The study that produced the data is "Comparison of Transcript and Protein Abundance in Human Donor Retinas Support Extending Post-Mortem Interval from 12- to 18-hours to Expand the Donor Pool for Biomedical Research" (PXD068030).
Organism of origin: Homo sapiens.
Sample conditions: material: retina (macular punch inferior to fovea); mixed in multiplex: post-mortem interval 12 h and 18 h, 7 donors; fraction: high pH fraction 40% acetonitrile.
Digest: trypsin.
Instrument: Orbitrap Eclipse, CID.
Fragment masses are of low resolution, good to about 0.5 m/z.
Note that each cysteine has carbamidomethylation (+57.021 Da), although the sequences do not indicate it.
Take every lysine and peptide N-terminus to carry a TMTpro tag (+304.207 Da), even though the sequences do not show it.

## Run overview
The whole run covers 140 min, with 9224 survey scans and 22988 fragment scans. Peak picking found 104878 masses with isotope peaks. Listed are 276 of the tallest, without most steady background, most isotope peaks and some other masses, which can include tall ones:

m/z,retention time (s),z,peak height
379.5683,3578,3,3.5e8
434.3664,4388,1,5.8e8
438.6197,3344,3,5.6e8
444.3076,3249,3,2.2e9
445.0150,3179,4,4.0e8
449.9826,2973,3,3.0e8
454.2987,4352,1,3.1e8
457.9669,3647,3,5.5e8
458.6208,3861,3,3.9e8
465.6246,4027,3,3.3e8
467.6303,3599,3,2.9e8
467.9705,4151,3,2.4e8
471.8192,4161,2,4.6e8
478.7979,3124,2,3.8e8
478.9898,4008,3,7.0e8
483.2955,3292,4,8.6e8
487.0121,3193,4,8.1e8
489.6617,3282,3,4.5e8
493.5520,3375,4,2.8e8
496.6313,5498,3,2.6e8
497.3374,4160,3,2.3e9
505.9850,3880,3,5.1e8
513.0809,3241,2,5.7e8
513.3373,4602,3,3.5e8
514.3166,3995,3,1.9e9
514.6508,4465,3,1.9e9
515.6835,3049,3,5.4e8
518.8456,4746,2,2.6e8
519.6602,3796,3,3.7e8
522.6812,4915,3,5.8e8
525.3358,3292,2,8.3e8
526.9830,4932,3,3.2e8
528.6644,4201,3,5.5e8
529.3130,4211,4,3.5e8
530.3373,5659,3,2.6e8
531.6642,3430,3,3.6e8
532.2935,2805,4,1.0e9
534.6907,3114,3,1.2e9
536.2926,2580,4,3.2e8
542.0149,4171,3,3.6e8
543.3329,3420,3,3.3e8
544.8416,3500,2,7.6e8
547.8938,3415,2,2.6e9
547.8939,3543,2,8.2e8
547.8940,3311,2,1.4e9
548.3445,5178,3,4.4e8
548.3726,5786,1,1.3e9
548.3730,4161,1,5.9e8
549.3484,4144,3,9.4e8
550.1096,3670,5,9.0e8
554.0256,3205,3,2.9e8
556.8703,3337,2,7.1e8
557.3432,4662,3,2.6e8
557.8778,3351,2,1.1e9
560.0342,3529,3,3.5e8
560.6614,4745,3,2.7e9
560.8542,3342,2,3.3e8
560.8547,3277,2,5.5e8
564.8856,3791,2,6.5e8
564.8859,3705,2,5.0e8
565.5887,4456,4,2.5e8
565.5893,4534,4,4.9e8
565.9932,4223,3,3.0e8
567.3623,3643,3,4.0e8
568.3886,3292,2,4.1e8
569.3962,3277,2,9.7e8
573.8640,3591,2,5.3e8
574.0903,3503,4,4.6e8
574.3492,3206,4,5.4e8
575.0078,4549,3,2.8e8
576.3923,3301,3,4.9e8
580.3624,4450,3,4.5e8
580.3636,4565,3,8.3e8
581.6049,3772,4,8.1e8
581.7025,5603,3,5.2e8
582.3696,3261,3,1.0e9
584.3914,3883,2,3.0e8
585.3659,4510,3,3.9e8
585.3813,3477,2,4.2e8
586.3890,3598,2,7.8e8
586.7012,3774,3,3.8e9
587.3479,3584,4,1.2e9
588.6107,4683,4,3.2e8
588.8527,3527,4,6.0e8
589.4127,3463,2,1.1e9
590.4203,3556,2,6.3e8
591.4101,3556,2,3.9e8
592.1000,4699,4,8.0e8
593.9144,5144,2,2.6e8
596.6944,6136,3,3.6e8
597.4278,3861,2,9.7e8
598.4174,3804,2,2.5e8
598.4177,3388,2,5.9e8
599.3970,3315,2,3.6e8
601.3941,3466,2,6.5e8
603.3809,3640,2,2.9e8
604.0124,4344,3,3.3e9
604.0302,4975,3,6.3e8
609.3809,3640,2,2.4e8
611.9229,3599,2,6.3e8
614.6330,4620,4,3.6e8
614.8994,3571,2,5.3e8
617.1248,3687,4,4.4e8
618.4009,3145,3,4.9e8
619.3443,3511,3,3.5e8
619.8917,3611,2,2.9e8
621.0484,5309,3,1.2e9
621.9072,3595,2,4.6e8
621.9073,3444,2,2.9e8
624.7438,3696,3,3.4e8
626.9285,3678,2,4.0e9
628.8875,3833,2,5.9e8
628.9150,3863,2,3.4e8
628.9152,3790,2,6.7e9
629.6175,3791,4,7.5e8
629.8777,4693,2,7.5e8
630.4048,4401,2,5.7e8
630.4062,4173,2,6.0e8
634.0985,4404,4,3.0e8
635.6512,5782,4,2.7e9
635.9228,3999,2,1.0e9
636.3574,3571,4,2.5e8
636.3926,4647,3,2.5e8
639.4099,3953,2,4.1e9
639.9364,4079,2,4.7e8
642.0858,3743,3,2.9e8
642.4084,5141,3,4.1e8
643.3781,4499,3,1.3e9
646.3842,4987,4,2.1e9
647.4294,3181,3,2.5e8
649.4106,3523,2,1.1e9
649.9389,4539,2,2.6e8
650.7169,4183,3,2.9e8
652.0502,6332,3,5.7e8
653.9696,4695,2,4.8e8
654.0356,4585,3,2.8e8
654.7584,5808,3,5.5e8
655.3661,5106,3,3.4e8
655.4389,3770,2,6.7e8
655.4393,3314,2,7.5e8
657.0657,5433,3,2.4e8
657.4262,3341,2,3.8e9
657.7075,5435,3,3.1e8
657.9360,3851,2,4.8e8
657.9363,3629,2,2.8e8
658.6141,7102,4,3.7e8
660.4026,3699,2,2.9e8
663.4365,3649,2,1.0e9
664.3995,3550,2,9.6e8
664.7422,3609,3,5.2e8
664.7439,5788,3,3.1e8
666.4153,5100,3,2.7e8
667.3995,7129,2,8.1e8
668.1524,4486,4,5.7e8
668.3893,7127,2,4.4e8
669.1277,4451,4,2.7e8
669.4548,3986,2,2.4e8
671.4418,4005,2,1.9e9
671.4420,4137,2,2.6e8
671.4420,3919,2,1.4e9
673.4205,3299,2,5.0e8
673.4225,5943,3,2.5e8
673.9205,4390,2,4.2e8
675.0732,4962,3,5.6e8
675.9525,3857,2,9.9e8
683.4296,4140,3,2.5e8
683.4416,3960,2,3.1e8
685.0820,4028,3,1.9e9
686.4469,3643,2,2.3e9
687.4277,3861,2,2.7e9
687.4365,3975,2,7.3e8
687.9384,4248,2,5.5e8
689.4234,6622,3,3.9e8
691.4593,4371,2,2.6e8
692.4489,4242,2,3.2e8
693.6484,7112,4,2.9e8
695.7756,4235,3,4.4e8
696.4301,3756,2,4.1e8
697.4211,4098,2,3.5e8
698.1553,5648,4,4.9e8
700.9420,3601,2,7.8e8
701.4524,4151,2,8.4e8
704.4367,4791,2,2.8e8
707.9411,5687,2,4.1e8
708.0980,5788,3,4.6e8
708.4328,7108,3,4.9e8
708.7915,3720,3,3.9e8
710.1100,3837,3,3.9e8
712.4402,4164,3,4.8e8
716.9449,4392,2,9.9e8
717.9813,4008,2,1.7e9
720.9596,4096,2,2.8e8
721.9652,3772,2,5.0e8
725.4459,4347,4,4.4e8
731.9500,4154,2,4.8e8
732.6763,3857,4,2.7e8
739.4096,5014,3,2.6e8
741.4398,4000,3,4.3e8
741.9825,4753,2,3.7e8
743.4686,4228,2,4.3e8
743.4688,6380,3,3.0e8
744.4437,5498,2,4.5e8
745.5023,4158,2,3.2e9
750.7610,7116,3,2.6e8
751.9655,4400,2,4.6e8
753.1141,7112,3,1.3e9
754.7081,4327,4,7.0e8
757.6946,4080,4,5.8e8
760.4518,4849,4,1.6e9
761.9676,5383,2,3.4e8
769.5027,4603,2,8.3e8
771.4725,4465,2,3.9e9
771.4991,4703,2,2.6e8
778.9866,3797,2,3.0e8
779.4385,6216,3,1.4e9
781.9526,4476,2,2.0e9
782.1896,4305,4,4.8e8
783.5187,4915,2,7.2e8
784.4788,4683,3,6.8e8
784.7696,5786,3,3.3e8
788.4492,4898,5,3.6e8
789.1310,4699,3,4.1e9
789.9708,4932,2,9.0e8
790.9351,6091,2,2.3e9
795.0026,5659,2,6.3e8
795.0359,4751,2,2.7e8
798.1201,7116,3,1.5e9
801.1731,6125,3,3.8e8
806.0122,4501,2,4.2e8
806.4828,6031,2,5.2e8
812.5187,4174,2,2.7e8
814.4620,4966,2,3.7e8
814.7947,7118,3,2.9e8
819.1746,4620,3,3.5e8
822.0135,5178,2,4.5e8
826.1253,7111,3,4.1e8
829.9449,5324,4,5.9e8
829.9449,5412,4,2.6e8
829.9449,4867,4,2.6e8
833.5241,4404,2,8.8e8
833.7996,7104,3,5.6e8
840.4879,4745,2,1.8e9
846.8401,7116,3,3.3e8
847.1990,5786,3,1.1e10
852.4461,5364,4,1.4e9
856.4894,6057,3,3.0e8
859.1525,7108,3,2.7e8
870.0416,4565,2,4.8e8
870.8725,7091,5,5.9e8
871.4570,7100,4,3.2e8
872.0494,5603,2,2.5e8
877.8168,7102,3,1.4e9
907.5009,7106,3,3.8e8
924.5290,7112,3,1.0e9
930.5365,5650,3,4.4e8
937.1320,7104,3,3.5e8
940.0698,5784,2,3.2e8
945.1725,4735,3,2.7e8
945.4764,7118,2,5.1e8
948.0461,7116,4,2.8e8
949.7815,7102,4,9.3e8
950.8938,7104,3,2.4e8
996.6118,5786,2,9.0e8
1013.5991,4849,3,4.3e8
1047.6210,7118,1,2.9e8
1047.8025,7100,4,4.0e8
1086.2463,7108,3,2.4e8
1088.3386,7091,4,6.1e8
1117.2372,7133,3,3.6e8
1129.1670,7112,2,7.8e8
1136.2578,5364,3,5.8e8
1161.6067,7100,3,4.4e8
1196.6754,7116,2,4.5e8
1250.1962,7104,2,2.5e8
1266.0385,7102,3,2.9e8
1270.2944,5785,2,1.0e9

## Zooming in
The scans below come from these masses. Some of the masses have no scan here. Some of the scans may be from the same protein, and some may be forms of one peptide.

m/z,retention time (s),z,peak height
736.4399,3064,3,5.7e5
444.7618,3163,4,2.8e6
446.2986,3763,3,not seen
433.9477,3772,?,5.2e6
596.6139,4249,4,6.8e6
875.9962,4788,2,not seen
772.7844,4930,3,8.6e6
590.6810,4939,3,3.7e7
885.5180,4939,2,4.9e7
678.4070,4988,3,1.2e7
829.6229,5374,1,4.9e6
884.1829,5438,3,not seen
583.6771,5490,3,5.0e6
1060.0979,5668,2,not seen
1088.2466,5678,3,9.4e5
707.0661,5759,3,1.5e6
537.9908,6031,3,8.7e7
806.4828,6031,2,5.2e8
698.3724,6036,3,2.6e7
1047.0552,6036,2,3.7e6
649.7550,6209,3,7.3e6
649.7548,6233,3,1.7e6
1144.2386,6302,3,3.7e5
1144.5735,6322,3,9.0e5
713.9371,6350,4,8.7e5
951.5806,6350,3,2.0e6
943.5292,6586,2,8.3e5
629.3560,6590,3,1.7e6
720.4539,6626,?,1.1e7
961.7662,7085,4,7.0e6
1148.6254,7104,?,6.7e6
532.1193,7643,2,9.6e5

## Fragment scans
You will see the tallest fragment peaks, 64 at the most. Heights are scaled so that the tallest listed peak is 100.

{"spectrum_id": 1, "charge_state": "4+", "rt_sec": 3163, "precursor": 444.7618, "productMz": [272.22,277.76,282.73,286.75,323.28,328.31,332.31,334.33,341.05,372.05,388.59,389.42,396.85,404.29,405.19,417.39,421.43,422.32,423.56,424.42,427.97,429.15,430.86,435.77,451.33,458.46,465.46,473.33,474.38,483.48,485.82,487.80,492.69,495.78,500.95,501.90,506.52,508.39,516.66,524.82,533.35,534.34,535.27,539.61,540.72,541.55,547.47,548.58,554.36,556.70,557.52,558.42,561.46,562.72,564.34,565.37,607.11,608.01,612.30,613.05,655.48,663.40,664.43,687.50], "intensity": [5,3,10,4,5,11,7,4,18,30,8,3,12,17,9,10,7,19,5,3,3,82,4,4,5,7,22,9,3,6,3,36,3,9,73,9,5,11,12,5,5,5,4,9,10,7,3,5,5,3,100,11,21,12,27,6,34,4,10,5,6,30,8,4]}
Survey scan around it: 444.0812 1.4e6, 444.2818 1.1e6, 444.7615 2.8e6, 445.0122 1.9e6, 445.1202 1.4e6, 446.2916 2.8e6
Fragment ions: 451.33 = y1 +K, 508.39 = y2 +G, 655.48 = y3 +F, 396.85 = y4^2 +H, 465.46 = y5^2 +H, 500.95 = y6^2 +A, 557.52 = y7^2 +L, 607.11 = y8^2 +V, 404.29 = b1 +V, 564.34 = b2 +C, 561.46 = b7^2, 663.40 = b3 or b9^2, 565.37 = b2 isotope
Peptide: VCVLAHHFGK
Posterior probability: 0.99

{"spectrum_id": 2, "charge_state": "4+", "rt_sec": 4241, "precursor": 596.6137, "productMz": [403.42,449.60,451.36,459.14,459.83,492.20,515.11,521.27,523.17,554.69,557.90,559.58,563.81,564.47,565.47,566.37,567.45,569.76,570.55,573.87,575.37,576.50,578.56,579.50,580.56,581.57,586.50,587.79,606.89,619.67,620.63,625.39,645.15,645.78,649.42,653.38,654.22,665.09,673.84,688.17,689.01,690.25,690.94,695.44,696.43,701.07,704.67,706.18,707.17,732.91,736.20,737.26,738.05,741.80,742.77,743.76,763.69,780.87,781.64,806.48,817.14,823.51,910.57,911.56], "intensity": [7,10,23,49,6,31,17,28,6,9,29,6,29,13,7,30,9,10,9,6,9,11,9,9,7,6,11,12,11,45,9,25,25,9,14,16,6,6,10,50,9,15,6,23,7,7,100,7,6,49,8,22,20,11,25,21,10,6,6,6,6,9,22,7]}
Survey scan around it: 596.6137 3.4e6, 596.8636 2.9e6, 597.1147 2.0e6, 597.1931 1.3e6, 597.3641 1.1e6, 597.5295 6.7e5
Fragment ions: 451.36 = y1 +K, 566.37 = y2 +D, 695.44 = y3 +E, 823.51 = y4 +Q, 910.57 = y5 +S, 573.87 = y7^2 +HV, 619.67 = b8^2, 688.17 = b9^2 +H, 459.14 = b9^3, 492.20 = b10^3 +V, 806.48 = y4-17, 567.45 = y2 isotope, 696.43 = y3 isotope, 911.56 = y5 isotope
Peptide: RPLILQLVHVSQEDK
Posterior probability: 0.99

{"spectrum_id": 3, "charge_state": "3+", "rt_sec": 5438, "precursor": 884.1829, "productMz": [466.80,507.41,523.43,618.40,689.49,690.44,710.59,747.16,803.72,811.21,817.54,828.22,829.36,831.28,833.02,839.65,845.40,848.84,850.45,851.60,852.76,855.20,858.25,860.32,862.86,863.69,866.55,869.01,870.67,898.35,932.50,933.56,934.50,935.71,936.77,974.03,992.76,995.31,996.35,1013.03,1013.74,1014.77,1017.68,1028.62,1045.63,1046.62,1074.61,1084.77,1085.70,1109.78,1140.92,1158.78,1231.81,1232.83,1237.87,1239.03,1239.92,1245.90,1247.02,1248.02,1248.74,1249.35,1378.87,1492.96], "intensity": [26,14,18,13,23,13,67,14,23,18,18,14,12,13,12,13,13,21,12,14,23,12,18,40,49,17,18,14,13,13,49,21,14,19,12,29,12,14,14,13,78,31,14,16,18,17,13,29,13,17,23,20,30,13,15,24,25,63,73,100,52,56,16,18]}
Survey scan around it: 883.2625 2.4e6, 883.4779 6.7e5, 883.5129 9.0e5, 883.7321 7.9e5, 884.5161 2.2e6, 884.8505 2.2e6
Fragment ions: 1013.74 = y6, 507.41 = y6^2, 1084.77 = y7 +A, 1231.81 = y8 +F, 1378.87 = y9 +F, 1492.96 = y10 +N, 747.16 = y10^2, 860.32 = y12^2 +II, 1109.78 = y17^2, 618.40 = b3 +QAN, 689.49 = b4 +A, 817.54 = b5 +Q, 932.50 = b6 +D, 1045.63 = b7 +I, 1158.78 = b8 +I, 710.59 = b10^2 +NF, 1140.92 = b15^2, 1239.03 = b17^2 +PV, 1028.62 = b7-17, 803.72 = y11^2 or y4, 690.44 = b4 isotope, 933.56 = b6 isotope, 1014.77 = y6 isotope, 1085.70 = y7 isotope, 1232.83 = y8 isotope
Peptide: QANAQDIINFFAPLKPVR
Posterior probability: 0.99

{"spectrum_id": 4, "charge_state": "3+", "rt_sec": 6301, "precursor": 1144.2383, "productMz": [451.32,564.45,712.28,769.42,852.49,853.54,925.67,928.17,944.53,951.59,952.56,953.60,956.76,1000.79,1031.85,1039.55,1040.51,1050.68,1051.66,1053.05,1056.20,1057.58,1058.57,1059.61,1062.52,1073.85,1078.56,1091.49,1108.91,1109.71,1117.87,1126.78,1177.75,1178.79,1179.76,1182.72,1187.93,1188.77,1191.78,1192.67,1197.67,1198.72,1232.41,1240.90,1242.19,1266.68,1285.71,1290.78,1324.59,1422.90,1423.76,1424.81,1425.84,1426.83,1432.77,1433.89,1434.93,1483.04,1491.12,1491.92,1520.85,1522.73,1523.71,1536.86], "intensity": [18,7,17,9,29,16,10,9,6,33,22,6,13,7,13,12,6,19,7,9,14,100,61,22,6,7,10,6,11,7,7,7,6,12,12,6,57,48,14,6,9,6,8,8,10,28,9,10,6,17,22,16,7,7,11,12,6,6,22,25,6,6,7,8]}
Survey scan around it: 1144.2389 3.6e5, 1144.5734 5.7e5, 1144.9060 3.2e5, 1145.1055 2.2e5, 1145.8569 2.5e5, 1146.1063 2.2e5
Fragment ions: 451.32 = y1 +K, 564.45 = y2 +L, 852.49 = y4 +CQ, 951.59 = y5 +V, 1050.68 = y6 +V, 1197.67 = y7 +F, 1422.90 = y9 +PQ, 1536.86 = y10 +N, 928.17 = y13^2 +GTC, 956.76 = y14^2 +G, 1073.85 = y16^2 +FS, 1187.93 = y18^2 +PM, 944.53 = b5, 1057.58 = b6 +I, 1285.71 = b8 +PM, 1240.90 = b19^2, 1491.12 = b23^2, 1178.79 = y18-18^2, 1423.76 = y22-18^2, 1039.55 = b6-18, 1432.77 = b9 or y22^2, 853.54 = y4 isotope, 952.56 = y5 isotope, 1040.51 = b6-18 isotope, 1051.66 = y6 isotope, 1058.57 = b6 isotope, 1198.72 = y7 isotope
Peptide: MMFETIPMFSGGTCNPQFVVCQLK
Posterior probability: 0.99

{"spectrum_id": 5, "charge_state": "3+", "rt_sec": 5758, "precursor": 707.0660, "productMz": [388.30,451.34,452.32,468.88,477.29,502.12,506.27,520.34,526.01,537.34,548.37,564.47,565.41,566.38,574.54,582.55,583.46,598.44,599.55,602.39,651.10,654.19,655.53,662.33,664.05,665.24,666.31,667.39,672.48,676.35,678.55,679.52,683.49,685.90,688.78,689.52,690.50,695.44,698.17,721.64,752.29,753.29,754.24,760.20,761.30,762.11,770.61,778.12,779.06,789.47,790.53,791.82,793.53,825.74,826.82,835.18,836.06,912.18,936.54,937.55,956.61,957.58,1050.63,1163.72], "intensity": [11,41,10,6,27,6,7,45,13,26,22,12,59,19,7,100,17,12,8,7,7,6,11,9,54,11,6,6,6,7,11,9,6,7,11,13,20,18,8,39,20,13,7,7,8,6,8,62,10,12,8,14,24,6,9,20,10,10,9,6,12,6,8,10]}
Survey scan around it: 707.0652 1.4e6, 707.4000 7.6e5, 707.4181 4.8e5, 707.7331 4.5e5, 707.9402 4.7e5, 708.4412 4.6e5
Fragment ions: 451.34 = y1 +K, 565.41 = y2 +N, 678.55 = y3 +L, 793.53 = y4 +D, 956.61 = y5 +Y, 789.47 = b4, 936.54 = b5 +F, 1050.63 = b6 +N, 526.01 = b6^2, 1163.72 = b7 +L, 582.55 = b7^2, 664.05 = b8^2 +Y, 721.64 = b9^2 +D, 778.12 = b10^2 +L, 835.18 = b11^2 +N, 548.37 = y2-17, 690.50 = a3, 452.32 = y1 isotope, 566.38 = y2 isotope, 790.53 = b4 isotope, 937.55 = b5 isotope, 957.58 = y5 isotope
Peptide: LNWAFNLYDLNK
Posterior probability: 0.50
Also possible: LNWAFNLYDINK - 0.50
The I/L forms fit the peaks equally well.

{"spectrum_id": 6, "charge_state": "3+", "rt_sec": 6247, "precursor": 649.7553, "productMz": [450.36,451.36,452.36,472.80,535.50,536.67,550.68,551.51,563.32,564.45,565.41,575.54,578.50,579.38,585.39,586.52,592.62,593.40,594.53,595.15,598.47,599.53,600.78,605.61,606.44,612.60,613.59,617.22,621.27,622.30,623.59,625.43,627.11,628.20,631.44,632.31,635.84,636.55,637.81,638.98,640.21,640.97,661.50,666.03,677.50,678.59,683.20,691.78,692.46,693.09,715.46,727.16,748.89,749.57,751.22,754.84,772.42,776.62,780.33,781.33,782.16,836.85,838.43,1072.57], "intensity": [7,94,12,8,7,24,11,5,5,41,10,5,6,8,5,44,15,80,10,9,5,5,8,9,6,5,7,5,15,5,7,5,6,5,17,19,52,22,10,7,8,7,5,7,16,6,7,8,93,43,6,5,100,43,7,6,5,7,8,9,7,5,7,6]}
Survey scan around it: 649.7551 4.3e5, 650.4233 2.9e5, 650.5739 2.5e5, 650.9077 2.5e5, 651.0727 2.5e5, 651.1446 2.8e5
Fragment ions: 451.36 = y1 +K, 564.45 = y2 +L, 677.50 = y3 +L, 776.62 = y4 +V, 550.68 = b7^2, 586.52 = b8^2 +A, 635.84 = b9^2 +V, 692.46 = b10^2 +L, 748.89 = b11^2 +L, 452.36 = y1 isotope, 565.41 = y2 isotope, 678.59 = y3 isotope
Peptide: EQLALQLAVLLK
Posterior probability: 0.99

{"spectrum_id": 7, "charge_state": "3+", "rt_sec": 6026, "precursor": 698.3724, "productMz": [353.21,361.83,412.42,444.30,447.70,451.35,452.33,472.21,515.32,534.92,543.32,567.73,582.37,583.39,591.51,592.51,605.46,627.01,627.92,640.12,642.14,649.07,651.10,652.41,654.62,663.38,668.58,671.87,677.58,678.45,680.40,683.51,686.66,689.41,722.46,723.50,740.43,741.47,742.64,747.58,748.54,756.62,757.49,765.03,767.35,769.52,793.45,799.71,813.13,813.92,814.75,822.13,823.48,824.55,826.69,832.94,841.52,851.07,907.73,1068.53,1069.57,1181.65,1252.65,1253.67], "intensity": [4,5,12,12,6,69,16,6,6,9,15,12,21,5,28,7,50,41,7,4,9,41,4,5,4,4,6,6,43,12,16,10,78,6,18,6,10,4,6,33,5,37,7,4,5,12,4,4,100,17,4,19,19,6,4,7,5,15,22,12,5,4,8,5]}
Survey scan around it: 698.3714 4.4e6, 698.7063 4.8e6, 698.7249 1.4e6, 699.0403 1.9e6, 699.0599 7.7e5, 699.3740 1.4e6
Fragment ions: 451.35 = y1 +K, 582.37 = y2 +M, 683.51 = y3 +T, 740.43 = y4 +G, 841.52 = y5 +T, 767.35 = b3 +EWF, 1068.53 = b5 +WD, 534.92 = b5^2, 1181.65 = b6 +L, 591.51 = b6^2, 1252.65 = b7 +A, 627.01 = b7^2, 677.58 = b8^2 +T, 756.62 = b10^2 +GT, 822.13 = b11^2 +M, 722.46 = y4-18, 823.48 = y5-18, 747.58 = b10-18^2, 813.13 = b11-18^2, 452.33 = y1 isotope, 583.39 = y2 isotope, 741.47 = y4 isotope, 1069.57 = b5 isotope, 1253.67 = b7 isotope
Peptide: EWFWDLATGTMK
Posterior probability: 0.99

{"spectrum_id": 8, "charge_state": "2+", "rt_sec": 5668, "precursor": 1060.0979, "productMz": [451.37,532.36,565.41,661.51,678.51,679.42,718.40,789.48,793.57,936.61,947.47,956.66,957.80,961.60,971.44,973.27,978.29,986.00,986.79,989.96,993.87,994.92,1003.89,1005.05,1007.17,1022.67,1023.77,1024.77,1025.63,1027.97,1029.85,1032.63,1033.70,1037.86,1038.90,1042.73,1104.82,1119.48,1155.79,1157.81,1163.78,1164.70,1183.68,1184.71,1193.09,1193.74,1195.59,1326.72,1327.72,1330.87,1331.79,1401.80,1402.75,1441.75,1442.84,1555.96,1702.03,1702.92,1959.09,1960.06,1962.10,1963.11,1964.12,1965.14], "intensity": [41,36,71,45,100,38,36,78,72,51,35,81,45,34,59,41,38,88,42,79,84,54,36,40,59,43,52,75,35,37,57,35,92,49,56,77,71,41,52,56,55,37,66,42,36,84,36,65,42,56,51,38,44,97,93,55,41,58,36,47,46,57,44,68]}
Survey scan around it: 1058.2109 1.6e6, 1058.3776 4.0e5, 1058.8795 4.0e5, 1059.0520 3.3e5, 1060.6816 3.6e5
Fragment ions: 451.37 = y1 +K, 565.41 = y2 +N, 678.51 = y3 +L, 793.57 = y4 +D, 956.66 = y5 +Y, 1183.68 = y7 +NL, 1330.87 = y8 +F, 1401.80 = y9 +A, 1702.03 = y11 +NW, 532.36 = b2 +LN, 718.40 = b3 +W, 789.48 = b4 +A, 936.61 = b5 +F, 1163.78 = b7 +NL, 1326.72 = b8 +Y, 1441.75 = b9 +D, 1032.63 = b6-18, 679.42 = y3 isotope, 957.80 = y5 isotope, 1164.70 = b7 isotope, 1184.71 = y7 isotope, 1327.72 = b8 isotope, 1331.79 = y8 isotope, 1442.84 = b9 isotope
Peptide: LNWAFNLYDLNK
Posterior probability: 0.50
Also possible: LNWAFNLYDINK - 0.50
The I/L forms fit the peaks equally well.

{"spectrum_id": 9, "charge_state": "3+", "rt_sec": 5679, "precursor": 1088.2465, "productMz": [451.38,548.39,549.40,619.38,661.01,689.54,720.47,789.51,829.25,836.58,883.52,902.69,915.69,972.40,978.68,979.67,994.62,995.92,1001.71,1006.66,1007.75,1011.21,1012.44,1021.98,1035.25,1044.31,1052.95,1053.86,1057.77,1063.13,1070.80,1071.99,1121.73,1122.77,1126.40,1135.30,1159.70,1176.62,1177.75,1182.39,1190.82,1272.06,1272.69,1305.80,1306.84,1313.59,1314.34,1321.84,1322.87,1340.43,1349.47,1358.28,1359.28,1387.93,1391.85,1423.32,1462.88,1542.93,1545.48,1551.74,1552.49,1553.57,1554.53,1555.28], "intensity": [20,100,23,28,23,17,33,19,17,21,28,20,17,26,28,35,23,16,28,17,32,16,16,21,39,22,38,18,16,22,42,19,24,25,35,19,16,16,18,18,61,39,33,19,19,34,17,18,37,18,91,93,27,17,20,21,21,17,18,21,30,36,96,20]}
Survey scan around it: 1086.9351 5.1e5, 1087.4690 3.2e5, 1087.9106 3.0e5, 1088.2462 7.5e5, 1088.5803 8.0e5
Fragment ions: 451.38 = y1 +K, 548.39 = y2 +P, 619.38 = y3 +A, 720.47 = y4 +T, 883.52 = y5 +Y, 1305.80 = y8 +FFQ, 972.40 = y15^2, 1007.75 = y16^2 +A, 1387.93 = y23^2, 1423.32 = y24^2 +A, 689.54 = b4, 836.58 = b5 +F, 1006.66 = b7 +GL, 1121.73 = b8 +D, 1391.85 = b11 +QAA, 1462.88 = b12 +A, 829.25 = b14^2 +GH, 979.67 = b17^2 +GN(+0.98)E, 1052.95 = b18^2 +F, 1126.40 = b19^2 +F, 1190.82 = b20^2 +Q, 1272.06 = b21^2 +Y, 1322.87 = b22^2 +T, 1358.28 = b23^2 +A, 994.62 = y6-17, 978.68 = a7, 549.40 = y2 isotope, 1306.84 = y8 isotope
Peptide: LASLFGLDQAAAGHGN(+0.98)EFFQYTAPK
Posterior probability: 0.70
Also possible: LASLFGLDQAAAGHGNEFFQ(+0.98)YTAPK - 0.15

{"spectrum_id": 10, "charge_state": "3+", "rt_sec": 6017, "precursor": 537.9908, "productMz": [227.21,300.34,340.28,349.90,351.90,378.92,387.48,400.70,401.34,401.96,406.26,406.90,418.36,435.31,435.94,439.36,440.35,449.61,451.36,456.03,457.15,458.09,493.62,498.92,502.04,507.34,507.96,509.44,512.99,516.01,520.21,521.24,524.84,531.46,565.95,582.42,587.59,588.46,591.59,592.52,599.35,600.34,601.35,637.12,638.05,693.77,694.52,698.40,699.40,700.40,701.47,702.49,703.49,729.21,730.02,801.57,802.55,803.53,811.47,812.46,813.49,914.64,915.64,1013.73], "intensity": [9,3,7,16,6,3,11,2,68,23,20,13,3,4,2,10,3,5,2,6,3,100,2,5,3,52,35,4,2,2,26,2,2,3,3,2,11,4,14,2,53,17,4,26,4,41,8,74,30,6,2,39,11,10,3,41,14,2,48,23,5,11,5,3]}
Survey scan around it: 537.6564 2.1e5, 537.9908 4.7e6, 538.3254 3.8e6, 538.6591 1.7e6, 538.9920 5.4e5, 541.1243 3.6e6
Fragment ions: 227.21 = y2 +AH, 340.28 = y3 +L, 439.36 = y4 +V, 599.35 = y5 +C, 300.34 = y5^2, 698.40 = y6 +V, 349.90 = y6^2, 811.47 = y7 +L, 406.26 = y7^2, 456.03 = y8^2 +V, 418.36 = b1 +L, 531.46 = b2 +L, 588.46 = b3 +G, 702.49 = b4 +N, 801.57 = b5 +V, 401.34 = b5^2, 914.64 = b6 +L, 458.09 = b6^2, 1013.73 = b7 +V, 507.34 = b7^2, 587.59 = b8^2 +C, 637.12 = b9^2 +V, 693.77 = b10^2 +L, 729.21 = b11^2 +A, 440.35 = y4 isotope, 600.34 = y5 isotope, 699.40 = y6 isotope, 703.49 = b4 isotope, 802.55 = b5 isotope, 812.46 = y7 isotope, 915.64 = b6 isotope
Peptide: LLGNVLVCVLAH
Posterior probability: 0.99

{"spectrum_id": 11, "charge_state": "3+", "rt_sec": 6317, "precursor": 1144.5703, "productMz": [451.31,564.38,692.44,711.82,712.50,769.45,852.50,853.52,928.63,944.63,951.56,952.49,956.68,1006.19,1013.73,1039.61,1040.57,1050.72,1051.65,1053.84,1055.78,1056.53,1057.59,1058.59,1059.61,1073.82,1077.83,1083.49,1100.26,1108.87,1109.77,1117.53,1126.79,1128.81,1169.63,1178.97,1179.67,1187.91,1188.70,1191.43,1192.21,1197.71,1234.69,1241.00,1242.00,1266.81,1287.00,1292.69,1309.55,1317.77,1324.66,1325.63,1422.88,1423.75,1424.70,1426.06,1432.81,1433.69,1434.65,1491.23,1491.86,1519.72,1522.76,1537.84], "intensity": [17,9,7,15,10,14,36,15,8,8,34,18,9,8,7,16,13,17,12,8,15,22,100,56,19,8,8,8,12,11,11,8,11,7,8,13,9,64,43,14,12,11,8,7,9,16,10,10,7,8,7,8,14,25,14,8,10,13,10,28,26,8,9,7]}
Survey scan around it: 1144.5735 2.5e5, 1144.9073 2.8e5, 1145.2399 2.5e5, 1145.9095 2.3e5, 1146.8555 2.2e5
Relative to scan 4, the neutral mass is about 1.00 Da heavier. Shared peaks include that scan's y2, y4, y5, y6, y7, y9, y13^2 and y18^2.
Fragment ions: 451.31 = y1 +K, 564.38 = y2 +L, 692.44 = y3 +Q, 852.50 = y4 +C, 951.56 = y5 +V, 1050.72 = y6 +V, 1197.71 = y7 +F, 1422.88 = y9 +PQ, 1537.84 = y10 +N(+0.98), 769.45 = y10^2, 928.63 = y13^2 +GTC, 1187.91 = y18^2, 1433.69 = y22^2, 944.63 = b5, 1057.59 = b6 +I, 1432.81 = b9 +PMF, 1519.72 = b10 +S, 1191.43 = b18^2, 1241.00 = b19^2 +V, 1491.23 = b23^2, 1039.61 = b6-18, 853.52 = y4 isotope, 952.49 = y5 isotope, 1040.57 = b6-18 isotope, 1051.65 = y6 isotope, 1058.59 = b6 isotope
Peptide: MMFETIPMFSGGTCN(+0.98)PQFVVCQLK
Posterior probability: 0.90

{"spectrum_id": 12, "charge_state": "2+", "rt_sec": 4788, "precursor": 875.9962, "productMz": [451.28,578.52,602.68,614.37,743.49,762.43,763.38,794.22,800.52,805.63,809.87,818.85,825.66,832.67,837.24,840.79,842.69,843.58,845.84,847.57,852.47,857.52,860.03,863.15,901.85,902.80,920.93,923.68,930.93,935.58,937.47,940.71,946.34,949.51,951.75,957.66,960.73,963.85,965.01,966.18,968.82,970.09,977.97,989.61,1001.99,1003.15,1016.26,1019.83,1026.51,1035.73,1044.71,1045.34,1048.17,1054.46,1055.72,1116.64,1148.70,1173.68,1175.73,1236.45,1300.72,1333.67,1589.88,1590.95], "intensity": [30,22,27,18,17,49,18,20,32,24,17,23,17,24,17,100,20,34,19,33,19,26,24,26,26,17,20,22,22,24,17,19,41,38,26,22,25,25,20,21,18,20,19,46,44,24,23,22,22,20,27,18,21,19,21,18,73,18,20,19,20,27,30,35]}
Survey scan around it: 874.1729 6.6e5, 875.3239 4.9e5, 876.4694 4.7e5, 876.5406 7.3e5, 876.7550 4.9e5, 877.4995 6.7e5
Fragment ions: 451.28 = y1 +K, 614.37 = y2 +Y, 800.52 = y3 +W, 1173.68 = y6 +PLY, 1333.67 = y7 +C, 578.52 = b2 +IC, 951.75 = b5 +PLY, 1300.72 = b7 +WY
Peptide: ICPLYWYK
Posterior probability: 0.80

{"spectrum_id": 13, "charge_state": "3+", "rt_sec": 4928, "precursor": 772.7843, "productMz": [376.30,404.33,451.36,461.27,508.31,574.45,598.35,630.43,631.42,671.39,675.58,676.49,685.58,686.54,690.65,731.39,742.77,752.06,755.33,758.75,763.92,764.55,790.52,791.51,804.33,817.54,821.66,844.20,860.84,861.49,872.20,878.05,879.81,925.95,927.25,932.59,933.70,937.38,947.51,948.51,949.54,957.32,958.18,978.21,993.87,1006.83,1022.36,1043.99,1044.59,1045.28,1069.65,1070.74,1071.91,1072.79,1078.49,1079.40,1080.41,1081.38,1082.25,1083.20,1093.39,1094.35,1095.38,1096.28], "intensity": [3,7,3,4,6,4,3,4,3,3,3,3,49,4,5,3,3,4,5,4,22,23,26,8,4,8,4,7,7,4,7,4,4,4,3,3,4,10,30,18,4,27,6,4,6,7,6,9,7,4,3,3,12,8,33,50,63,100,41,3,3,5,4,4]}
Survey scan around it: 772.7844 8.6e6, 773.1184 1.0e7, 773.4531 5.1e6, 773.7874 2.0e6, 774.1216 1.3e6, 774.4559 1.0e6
Fragment ions: 630.43 = y5, 947.51 = y8 +PGY, 763.92 = y10^2 +FK, 821.66 = y11^2 +D, 872.20 = y12^2 +T, 957.32 = y14^2 +GL, 404.33 = b1 +V, 461.27 = b2 +G, 574.45 = b3 +L, 675.58 = b4 +T, 790.52 = b5 +D, 685.58 = b7^2 +FK, 1071.91 = b14^2, 376.30 = a1, 937.38 = b11^2 or b6, 791.51 = b5 isotope, 948.51 = y8 isotope
Peptide: VGLTDFKPGYWIGVR
Posterior probability: 0.99

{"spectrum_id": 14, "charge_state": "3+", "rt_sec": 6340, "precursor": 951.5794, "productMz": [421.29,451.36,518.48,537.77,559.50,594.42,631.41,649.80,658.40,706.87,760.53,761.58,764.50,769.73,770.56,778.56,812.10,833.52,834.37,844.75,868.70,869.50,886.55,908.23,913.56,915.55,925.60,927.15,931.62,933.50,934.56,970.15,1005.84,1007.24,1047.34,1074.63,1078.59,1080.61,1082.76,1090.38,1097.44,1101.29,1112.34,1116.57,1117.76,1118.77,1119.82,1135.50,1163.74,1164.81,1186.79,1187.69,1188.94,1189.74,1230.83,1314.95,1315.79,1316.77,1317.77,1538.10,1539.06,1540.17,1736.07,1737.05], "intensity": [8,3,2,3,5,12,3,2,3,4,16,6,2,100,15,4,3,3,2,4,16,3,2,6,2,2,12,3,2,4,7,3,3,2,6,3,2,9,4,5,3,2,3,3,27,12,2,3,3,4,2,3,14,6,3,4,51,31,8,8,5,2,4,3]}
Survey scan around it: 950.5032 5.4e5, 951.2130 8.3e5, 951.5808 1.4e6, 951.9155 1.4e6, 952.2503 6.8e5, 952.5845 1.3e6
Fragment ions: 451.36 = y1 +K, 760.53 = y4 +PVI, 1117.76 = y7 +PLF, 559.50 = y7^2, 1230.83 = y8 +I, 1538.10 = y11 +PPI, 769.73 = y11^2, 833.52 = y12^2 +Q, 518.48 = b2 +NV, 631.41 = b3 +L, 1074.63 = b7, 1187.69 = b8 +L, 594.42 = b8^2, 1315.79 = b9 +Q, 812.10 = b12^2 +PPI, 1736.07 = b13 +I, 868.70 = b13^2, 1047.34 = b16^2 +PLF, 761.58 = y4 isotope, 1118.77 = y7 isotope, 1316.77 = b9 isotope, 1539.06 = y11 isotope, 1737.05 = b13 isotope
Peptide: NVLNSQNLQPPIIPLFPVIK
Posterior probability: 0.90

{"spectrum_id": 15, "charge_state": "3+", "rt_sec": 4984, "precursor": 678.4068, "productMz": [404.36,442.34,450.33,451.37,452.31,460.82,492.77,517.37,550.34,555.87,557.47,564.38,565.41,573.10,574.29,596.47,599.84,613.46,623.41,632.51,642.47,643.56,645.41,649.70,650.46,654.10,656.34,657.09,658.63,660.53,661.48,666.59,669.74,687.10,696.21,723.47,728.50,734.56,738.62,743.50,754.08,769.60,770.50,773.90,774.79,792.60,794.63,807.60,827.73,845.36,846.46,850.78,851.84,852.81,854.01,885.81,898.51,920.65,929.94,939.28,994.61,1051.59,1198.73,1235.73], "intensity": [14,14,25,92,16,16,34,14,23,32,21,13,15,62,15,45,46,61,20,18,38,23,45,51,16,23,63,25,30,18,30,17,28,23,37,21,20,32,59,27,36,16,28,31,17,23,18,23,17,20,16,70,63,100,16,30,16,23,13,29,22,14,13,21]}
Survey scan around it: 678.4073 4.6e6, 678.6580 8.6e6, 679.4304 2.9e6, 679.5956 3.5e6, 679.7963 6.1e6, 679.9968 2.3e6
Fragment ions: 642.47 = y6, 770.50 = y7 +Q, 898.51 = y8 +Q, 557.47 = y10^2 +SQ, 807.60 = b4, 920.65 = b5 +I, 632.51 = b8^2 +SQQ, 696.21 = b9^2 +Q, 794.63 = b11^2 +PV, 845.36 = b12^2 +T, 929.94 = b14^2 +VA, 623.41 = b8-18^2, 885.81 = b13-18^2
Peptide: ILLYISQQQPVTVAR
Posterior probability: 0.90

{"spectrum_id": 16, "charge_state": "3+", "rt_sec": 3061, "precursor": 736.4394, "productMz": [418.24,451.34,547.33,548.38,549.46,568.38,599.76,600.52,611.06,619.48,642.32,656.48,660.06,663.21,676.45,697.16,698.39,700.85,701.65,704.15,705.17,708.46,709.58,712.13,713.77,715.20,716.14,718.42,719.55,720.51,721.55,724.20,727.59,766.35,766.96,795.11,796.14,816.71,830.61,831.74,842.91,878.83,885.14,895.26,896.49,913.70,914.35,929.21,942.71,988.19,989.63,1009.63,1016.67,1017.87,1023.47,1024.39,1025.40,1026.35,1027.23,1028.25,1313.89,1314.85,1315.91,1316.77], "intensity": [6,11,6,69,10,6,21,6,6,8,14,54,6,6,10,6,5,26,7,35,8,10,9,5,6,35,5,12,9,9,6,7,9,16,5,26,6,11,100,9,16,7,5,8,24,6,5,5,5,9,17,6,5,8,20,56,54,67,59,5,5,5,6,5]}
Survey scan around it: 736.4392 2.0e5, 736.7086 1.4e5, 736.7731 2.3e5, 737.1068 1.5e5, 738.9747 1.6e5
Fragment ions: 451.34 = y1 +K, 548.38 = y2 +P, 619.48 = y3 +A, 676.45 = y4 +G, 896.49 = y6 +YG, 1009.63 = y7 +I, 418.24 = b1 +L, 599.76 = b5^2, 656.48 = b6^2 +I, 766.35 = b8^2 +YG, 795.11 = b9^2 +G, 830.61 = b10^2 +A, 549.46 = y2 isotope
Peptide: LKSTCIYGGAPK
Posterior probability: 0.99

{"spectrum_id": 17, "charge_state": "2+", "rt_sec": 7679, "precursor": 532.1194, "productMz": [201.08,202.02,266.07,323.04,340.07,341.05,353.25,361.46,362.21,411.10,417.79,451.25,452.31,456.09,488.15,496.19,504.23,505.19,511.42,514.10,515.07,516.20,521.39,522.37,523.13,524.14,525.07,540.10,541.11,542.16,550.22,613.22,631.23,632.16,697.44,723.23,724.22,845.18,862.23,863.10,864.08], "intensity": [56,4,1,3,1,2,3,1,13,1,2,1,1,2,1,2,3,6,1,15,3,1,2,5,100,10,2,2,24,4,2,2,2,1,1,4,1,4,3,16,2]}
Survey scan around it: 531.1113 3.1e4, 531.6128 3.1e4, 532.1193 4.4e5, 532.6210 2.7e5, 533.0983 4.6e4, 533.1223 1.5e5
Fragment ions: none made
Peptide: no reliable match

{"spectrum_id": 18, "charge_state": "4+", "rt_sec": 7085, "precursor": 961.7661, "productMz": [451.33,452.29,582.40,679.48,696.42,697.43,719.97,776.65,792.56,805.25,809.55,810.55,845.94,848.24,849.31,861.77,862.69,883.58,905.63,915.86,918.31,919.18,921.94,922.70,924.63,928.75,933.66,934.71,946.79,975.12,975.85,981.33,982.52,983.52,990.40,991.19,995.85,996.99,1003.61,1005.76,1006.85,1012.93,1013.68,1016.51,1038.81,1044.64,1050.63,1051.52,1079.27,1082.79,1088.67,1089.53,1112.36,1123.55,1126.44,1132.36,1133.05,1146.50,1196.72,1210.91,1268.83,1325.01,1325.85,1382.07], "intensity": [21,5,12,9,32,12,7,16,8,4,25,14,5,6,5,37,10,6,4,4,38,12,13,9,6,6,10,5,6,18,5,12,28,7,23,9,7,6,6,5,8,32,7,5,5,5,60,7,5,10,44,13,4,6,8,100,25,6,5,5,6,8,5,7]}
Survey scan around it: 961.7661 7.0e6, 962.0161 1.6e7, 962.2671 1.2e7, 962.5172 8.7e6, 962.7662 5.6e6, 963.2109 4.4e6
Fragment ions: 451.33 = y1 +K, 582.40 = y2 +M, 696.42 = y3 +N, 809.55 = y4 +I, 1196.72 = y7 +NCI, 933.66 = y13^2, 1005.76 = y15^2 +GS, 719.97 = b9^2, 776.65 = b10^2 +L, 861.77 = b12^2 +GI, 918.31 = b13^2 +L, 946.79 = b14^2 +G, 990.40 = b15^2 +S, 1038.81 = b16^2 +P, 1210.91 = b19^2 +SQE, 1325.01 = b21^2 +DL, 975.12 = b23^3 +NC, 1012.93 = b24^3 +I, 1050.63 = b25^3 +I, 1088.67 = b26^3 +N, 1132.36 = b27^3 +M, 679.48 = y3-17, 792.56 = y4-17, 905.63 = y5-17, 981.33 = b15-18^2, 452.29 = y1 isotope, 697.43 = y3 isotope, 810.55 = y4 isotope
Peptide: HYLDQLNHILGILGSPSQEDLNCIINMK
Posterior probability: 0.99

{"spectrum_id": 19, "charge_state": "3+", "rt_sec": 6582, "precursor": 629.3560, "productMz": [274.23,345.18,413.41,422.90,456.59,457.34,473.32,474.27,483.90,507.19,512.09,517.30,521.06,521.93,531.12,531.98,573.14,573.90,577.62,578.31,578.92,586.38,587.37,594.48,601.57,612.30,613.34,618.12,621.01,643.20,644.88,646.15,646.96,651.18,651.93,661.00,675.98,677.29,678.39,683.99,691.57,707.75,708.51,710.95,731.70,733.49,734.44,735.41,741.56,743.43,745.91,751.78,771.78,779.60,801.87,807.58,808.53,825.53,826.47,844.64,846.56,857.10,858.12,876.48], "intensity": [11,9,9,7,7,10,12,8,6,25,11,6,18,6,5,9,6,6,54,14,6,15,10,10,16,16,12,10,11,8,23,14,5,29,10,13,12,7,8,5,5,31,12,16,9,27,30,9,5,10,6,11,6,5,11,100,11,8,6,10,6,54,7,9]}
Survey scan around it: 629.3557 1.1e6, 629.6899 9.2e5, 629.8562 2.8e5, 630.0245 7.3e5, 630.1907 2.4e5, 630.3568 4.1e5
Fragment ions: 274.23 = y2 +VR, 345.18 = y3 +A, 473.32 = y4 +Q, 586.38 = y5 +I, 733.49 = y6 +F, 846.56 = y7 +L, 678.39 = b3 +MEL, 825.53 = b4 +F, 521.06 = b6^2 +SQ, 577.62 = b7^2 +L, 651.18 = b8^2 +F, 707.75 = b9^2 +I
Peptide: MELFSQLFIQAVR
Posterior probability: 0.99

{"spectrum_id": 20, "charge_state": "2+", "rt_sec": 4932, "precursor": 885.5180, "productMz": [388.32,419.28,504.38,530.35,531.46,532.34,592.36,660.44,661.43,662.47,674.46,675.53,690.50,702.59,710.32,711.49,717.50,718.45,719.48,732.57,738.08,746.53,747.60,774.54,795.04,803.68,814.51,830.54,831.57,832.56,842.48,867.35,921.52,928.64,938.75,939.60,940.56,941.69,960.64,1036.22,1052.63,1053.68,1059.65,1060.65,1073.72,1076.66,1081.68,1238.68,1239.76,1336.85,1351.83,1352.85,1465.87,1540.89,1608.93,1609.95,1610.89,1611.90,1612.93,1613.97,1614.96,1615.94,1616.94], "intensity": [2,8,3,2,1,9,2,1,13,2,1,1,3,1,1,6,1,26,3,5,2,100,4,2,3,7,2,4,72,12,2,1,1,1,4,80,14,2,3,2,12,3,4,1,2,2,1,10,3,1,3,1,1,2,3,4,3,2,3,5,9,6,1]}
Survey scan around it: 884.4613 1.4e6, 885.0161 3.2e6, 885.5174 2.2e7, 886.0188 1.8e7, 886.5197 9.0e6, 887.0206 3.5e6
Fragment ions: 711.49 = y3 +KPY, 939.60 = y5 +PM, 1052.63 = y6 +I, 1238.68 = y7 +W, 1351.83 = y8 +I, 419.28 = b1 +N, 532.34 = b2 +I, 718.45 = b3 +W, 831.57 = b4 +I, 928.64 = b5 +P, 1059.65 = b6 +M, 746.53 = b7^2 +K, 795.04 = b8^2 +P, 504.38 = a2, 690.50 = a3, 719.48 = b3 isotope, 832.56 = b4 isotope, 940.56 = y5 isotope, 1053.68 = y6 isotope, 1060.65 = b6 isotope, 1239.76 = y7 isotope, 1352.85 = y8 isotope
Peptide: NIWIPMKPY
Posterior probability: 0.99

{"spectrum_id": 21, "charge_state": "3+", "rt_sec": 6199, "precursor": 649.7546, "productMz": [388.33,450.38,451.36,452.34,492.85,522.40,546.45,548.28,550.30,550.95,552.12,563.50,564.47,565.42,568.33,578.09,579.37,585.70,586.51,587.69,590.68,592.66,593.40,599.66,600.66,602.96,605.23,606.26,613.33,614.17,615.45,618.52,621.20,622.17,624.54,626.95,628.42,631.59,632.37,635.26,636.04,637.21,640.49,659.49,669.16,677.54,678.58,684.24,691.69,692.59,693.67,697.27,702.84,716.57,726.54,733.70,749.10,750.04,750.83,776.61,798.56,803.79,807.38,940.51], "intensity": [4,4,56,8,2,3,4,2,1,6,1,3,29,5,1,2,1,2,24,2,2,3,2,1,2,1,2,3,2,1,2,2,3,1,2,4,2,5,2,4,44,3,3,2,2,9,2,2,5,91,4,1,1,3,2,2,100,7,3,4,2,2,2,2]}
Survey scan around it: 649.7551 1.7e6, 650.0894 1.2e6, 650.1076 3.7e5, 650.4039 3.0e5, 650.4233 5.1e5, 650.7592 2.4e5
Same precursor as scan 6. The peaks in common include that scan's b8^2, b9^2, b10^2, b11^2, y1, y2, y3 and y4.
Fragment ions: 451.36 = y1 +K, 564.47 = y2 +L, 677.54 = y3 +L, 776.61 = y4 +V, 586.51 = b8^2, 636.04 = b9^2 +V, 692.59 = b10^2 +L, 749.10 = b11^2 +L, 546.45 = y2-18, 452.34 = y1 isotope, 565.42 = y2 isotope, 678.58 = y3 isotope
Peptide: EQLALQLAVLLK
Posterior probability: 0.99

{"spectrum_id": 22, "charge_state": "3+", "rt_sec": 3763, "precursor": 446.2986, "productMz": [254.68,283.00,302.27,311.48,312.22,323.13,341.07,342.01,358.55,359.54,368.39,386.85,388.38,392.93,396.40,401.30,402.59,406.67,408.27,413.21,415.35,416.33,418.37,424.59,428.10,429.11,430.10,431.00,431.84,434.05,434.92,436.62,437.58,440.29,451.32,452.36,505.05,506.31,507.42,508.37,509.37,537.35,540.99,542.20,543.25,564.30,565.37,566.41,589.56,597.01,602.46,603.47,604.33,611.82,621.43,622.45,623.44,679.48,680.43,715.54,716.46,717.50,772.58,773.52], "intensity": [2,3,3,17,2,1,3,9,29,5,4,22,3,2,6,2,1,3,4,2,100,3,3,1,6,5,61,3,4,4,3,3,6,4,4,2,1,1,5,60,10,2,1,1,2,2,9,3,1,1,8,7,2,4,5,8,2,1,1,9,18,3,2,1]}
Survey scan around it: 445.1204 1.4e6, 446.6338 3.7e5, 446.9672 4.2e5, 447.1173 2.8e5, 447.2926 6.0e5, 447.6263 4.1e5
Fragment ions: 451.32 = y1 +K, 508.37 = y2 +G, 565.37 = y3 +G, 622.45 = y4 +G, 311.48 = y4^2, 368.39 = y5^2 +L, 418.37 = b1 +I, 602.46 = b3 +AL, 715.54 = b4 +L, 358.55 = b4^2, 386.85 = b5^2 +G, 415.35 = b6^2 +G, 509.37 = y2 isotope, 566.41 = y3 isotope, 623.44 = y4 isotope
Peptide: IALLGGGK
Posterior probability: 0.99

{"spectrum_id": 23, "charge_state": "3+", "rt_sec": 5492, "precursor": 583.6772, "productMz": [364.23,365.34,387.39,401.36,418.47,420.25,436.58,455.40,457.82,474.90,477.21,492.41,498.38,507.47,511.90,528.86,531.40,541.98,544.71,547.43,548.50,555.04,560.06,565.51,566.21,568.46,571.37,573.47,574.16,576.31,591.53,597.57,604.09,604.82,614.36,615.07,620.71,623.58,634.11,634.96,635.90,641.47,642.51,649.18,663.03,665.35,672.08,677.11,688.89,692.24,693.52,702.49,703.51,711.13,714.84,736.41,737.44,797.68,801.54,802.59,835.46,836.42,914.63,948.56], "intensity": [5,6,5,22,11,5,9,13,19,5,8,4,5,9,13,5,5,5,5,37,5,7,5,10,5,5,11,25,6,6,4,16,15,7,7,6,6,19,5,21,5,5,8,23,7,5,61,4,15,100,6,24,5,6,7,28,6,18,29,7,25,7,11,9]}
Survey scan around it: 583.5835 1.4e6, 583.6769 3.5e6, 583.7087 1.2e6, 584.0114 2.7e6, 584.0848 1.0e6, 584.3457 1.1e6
Against scan 10, this peptide measures about 137.06 Da heavier. The peaks in common include that scan's b2, b4, b5, b6, b6^2 and b7^2. Shifted by that mass, divided by the ion's charge: that scan's b11^2 to 797.68 (b12^2 here), y2 to 364.23 (y3 here), y3 to 477.21 (y4 here), y4 to 576.31 (y5 here), y5 to 736.41 (y6 here).
Fragment ions: 364.23 = y3 +AHH, 477.21 = y4 +L, 576.31 = y5 +V, 736.41 = y6 +C, 835.46 = y7 +V, 948.56 = y8 +L, 474.90 = y8^2, 531.40 = b2 +LL, 702.49 = b4 +GN, 801.54 = b5 +V, 914.63 = b6 +L, 457.82 = b6^2, 507.47 = b7^2 +V, 797.68 = b12^2, 418.47 = y7^2 or b1, 703.51 = b4 isotope, 737.44 = y6 isotope, 802.59 = b5 isotope, 836.42 = y7 isotope
Peptide: LLGNVLVCVLAHH
Posterior probability: 0.99

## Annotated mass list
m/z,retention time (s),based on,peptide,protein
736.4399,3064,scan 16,LKSTCIYGGAPK,DDX17 (or a close relative)
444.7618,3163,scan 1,VCVLAHHFGK,HBB (or a close relative)
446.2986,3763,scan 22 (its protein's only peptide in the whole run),IALLGGGK,GTF2H4 (rests on one peptide)
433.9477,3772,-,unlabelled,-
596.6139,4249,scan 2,RPLILQLVHVSQEDK,DNM1L
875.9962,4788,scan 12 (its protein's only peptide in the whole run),ICPLYWYK (uncertain),"SCN7A, if the peptide is right (rests on one peptide)"
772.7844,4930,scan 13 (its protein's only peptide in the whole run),VGLTDFKPGYWIGVR,TBCB (rests on one peptide)
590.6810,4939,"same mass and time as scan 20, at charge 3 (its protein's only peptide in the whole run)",NIWIPMKPY,ATP5MJ (rests on one peptide)
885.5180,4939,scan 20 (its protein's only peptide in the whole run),NIWIPMKPY,ATP5MJ (rests on one peptide)
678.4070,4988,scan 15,ILLYISQQQPVTVAR,FKBP15
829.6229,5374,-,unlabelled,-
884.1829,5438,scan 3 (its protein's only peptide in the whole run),QANAQDIINFFAPLKPVR,GRSF1 (rests on one peptide)
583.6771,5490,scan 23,LLGNVLVCVLAHH,HBB (or a close relative)
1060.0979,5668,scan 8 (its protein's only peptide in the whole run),LNWAFNLYDLNK (I or L uncertain),KCNIP2 (or a close relative) (rests on one peptide)
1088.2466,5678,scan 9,LASLFGLDQAAAGHGN(+0.98)EFFQYTAPK (uncertain),FKBP15
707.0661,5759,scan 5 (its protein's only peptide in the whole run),LNWAFNLYDLNK (I or L uncertain),KCNIP2 (or a close relative) (rests on one peptide)
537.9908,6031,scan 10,LLGNVLVCVLAH,HBB (or a close relative)
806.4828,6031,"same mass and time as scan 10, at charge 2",LLGNVLVCVLAH,HBB (or a close relative)
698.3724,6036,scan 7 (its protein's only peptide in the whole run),EWFWDLATGTMK,HPX (rests on one peptide)
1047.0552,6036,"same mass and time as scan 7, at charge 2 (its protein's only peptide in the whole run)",EWFWDLATGTMK,HPX (rests on one peptide)
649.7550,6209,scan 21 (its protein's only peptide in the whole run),EQLALQLAVLLK,OPTN (rests on one peptide)
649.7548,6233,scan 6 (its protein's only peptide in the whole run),EQLALQLAVLLK,OPTN (rests on one peptide)
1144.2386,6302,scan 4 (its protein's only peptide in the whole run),MMFETIPMFSGGTCNPQFVVCQLK,PTEN (rests on one peptide)
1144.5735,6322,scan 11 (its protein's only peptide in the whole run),MMFETIPMFSGGTCN(+0.98)PQFVVCQLK,PTEN (rests on one peptide)
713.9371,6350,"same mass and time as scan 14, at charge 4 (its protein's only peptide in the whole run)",NVLNSQNLQPPIIPLFPVIK,RAPGEF2 (rests on one peptide)
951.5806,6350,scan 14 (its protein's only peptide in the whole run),NVLNSQNLQPPIIPLFPVIK,RAPGEF2 (rests on one peptide)
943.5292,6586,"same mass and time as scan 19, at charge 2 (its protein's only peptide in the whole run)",MELFSQLFIQAVR,NTPCR (rests on one peptide)
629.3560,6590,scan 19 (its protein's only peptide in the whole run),MELFSQLFIQAVR,NTPCR (rests on one peptide)
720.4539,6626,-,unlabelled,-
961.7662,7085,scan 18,HYLDQLNHILGILGSPSQEDLNCIINMK,MAPK3
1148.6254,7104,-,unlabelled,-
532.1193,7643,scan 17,unlabelled,-

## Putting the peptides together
- Scans 1, 10 and 23: 3 peptides of Hemoglobin subunit beta (HBB, P68871). These scans cover residues 106-121 of its 147 residues.
- Scans 9 and 15: 2 peptides of FK506-binding protein 15 (FKBP15, Q5T1M5). These scans cover residues 21-45 and 111-125 of its 1219 residues.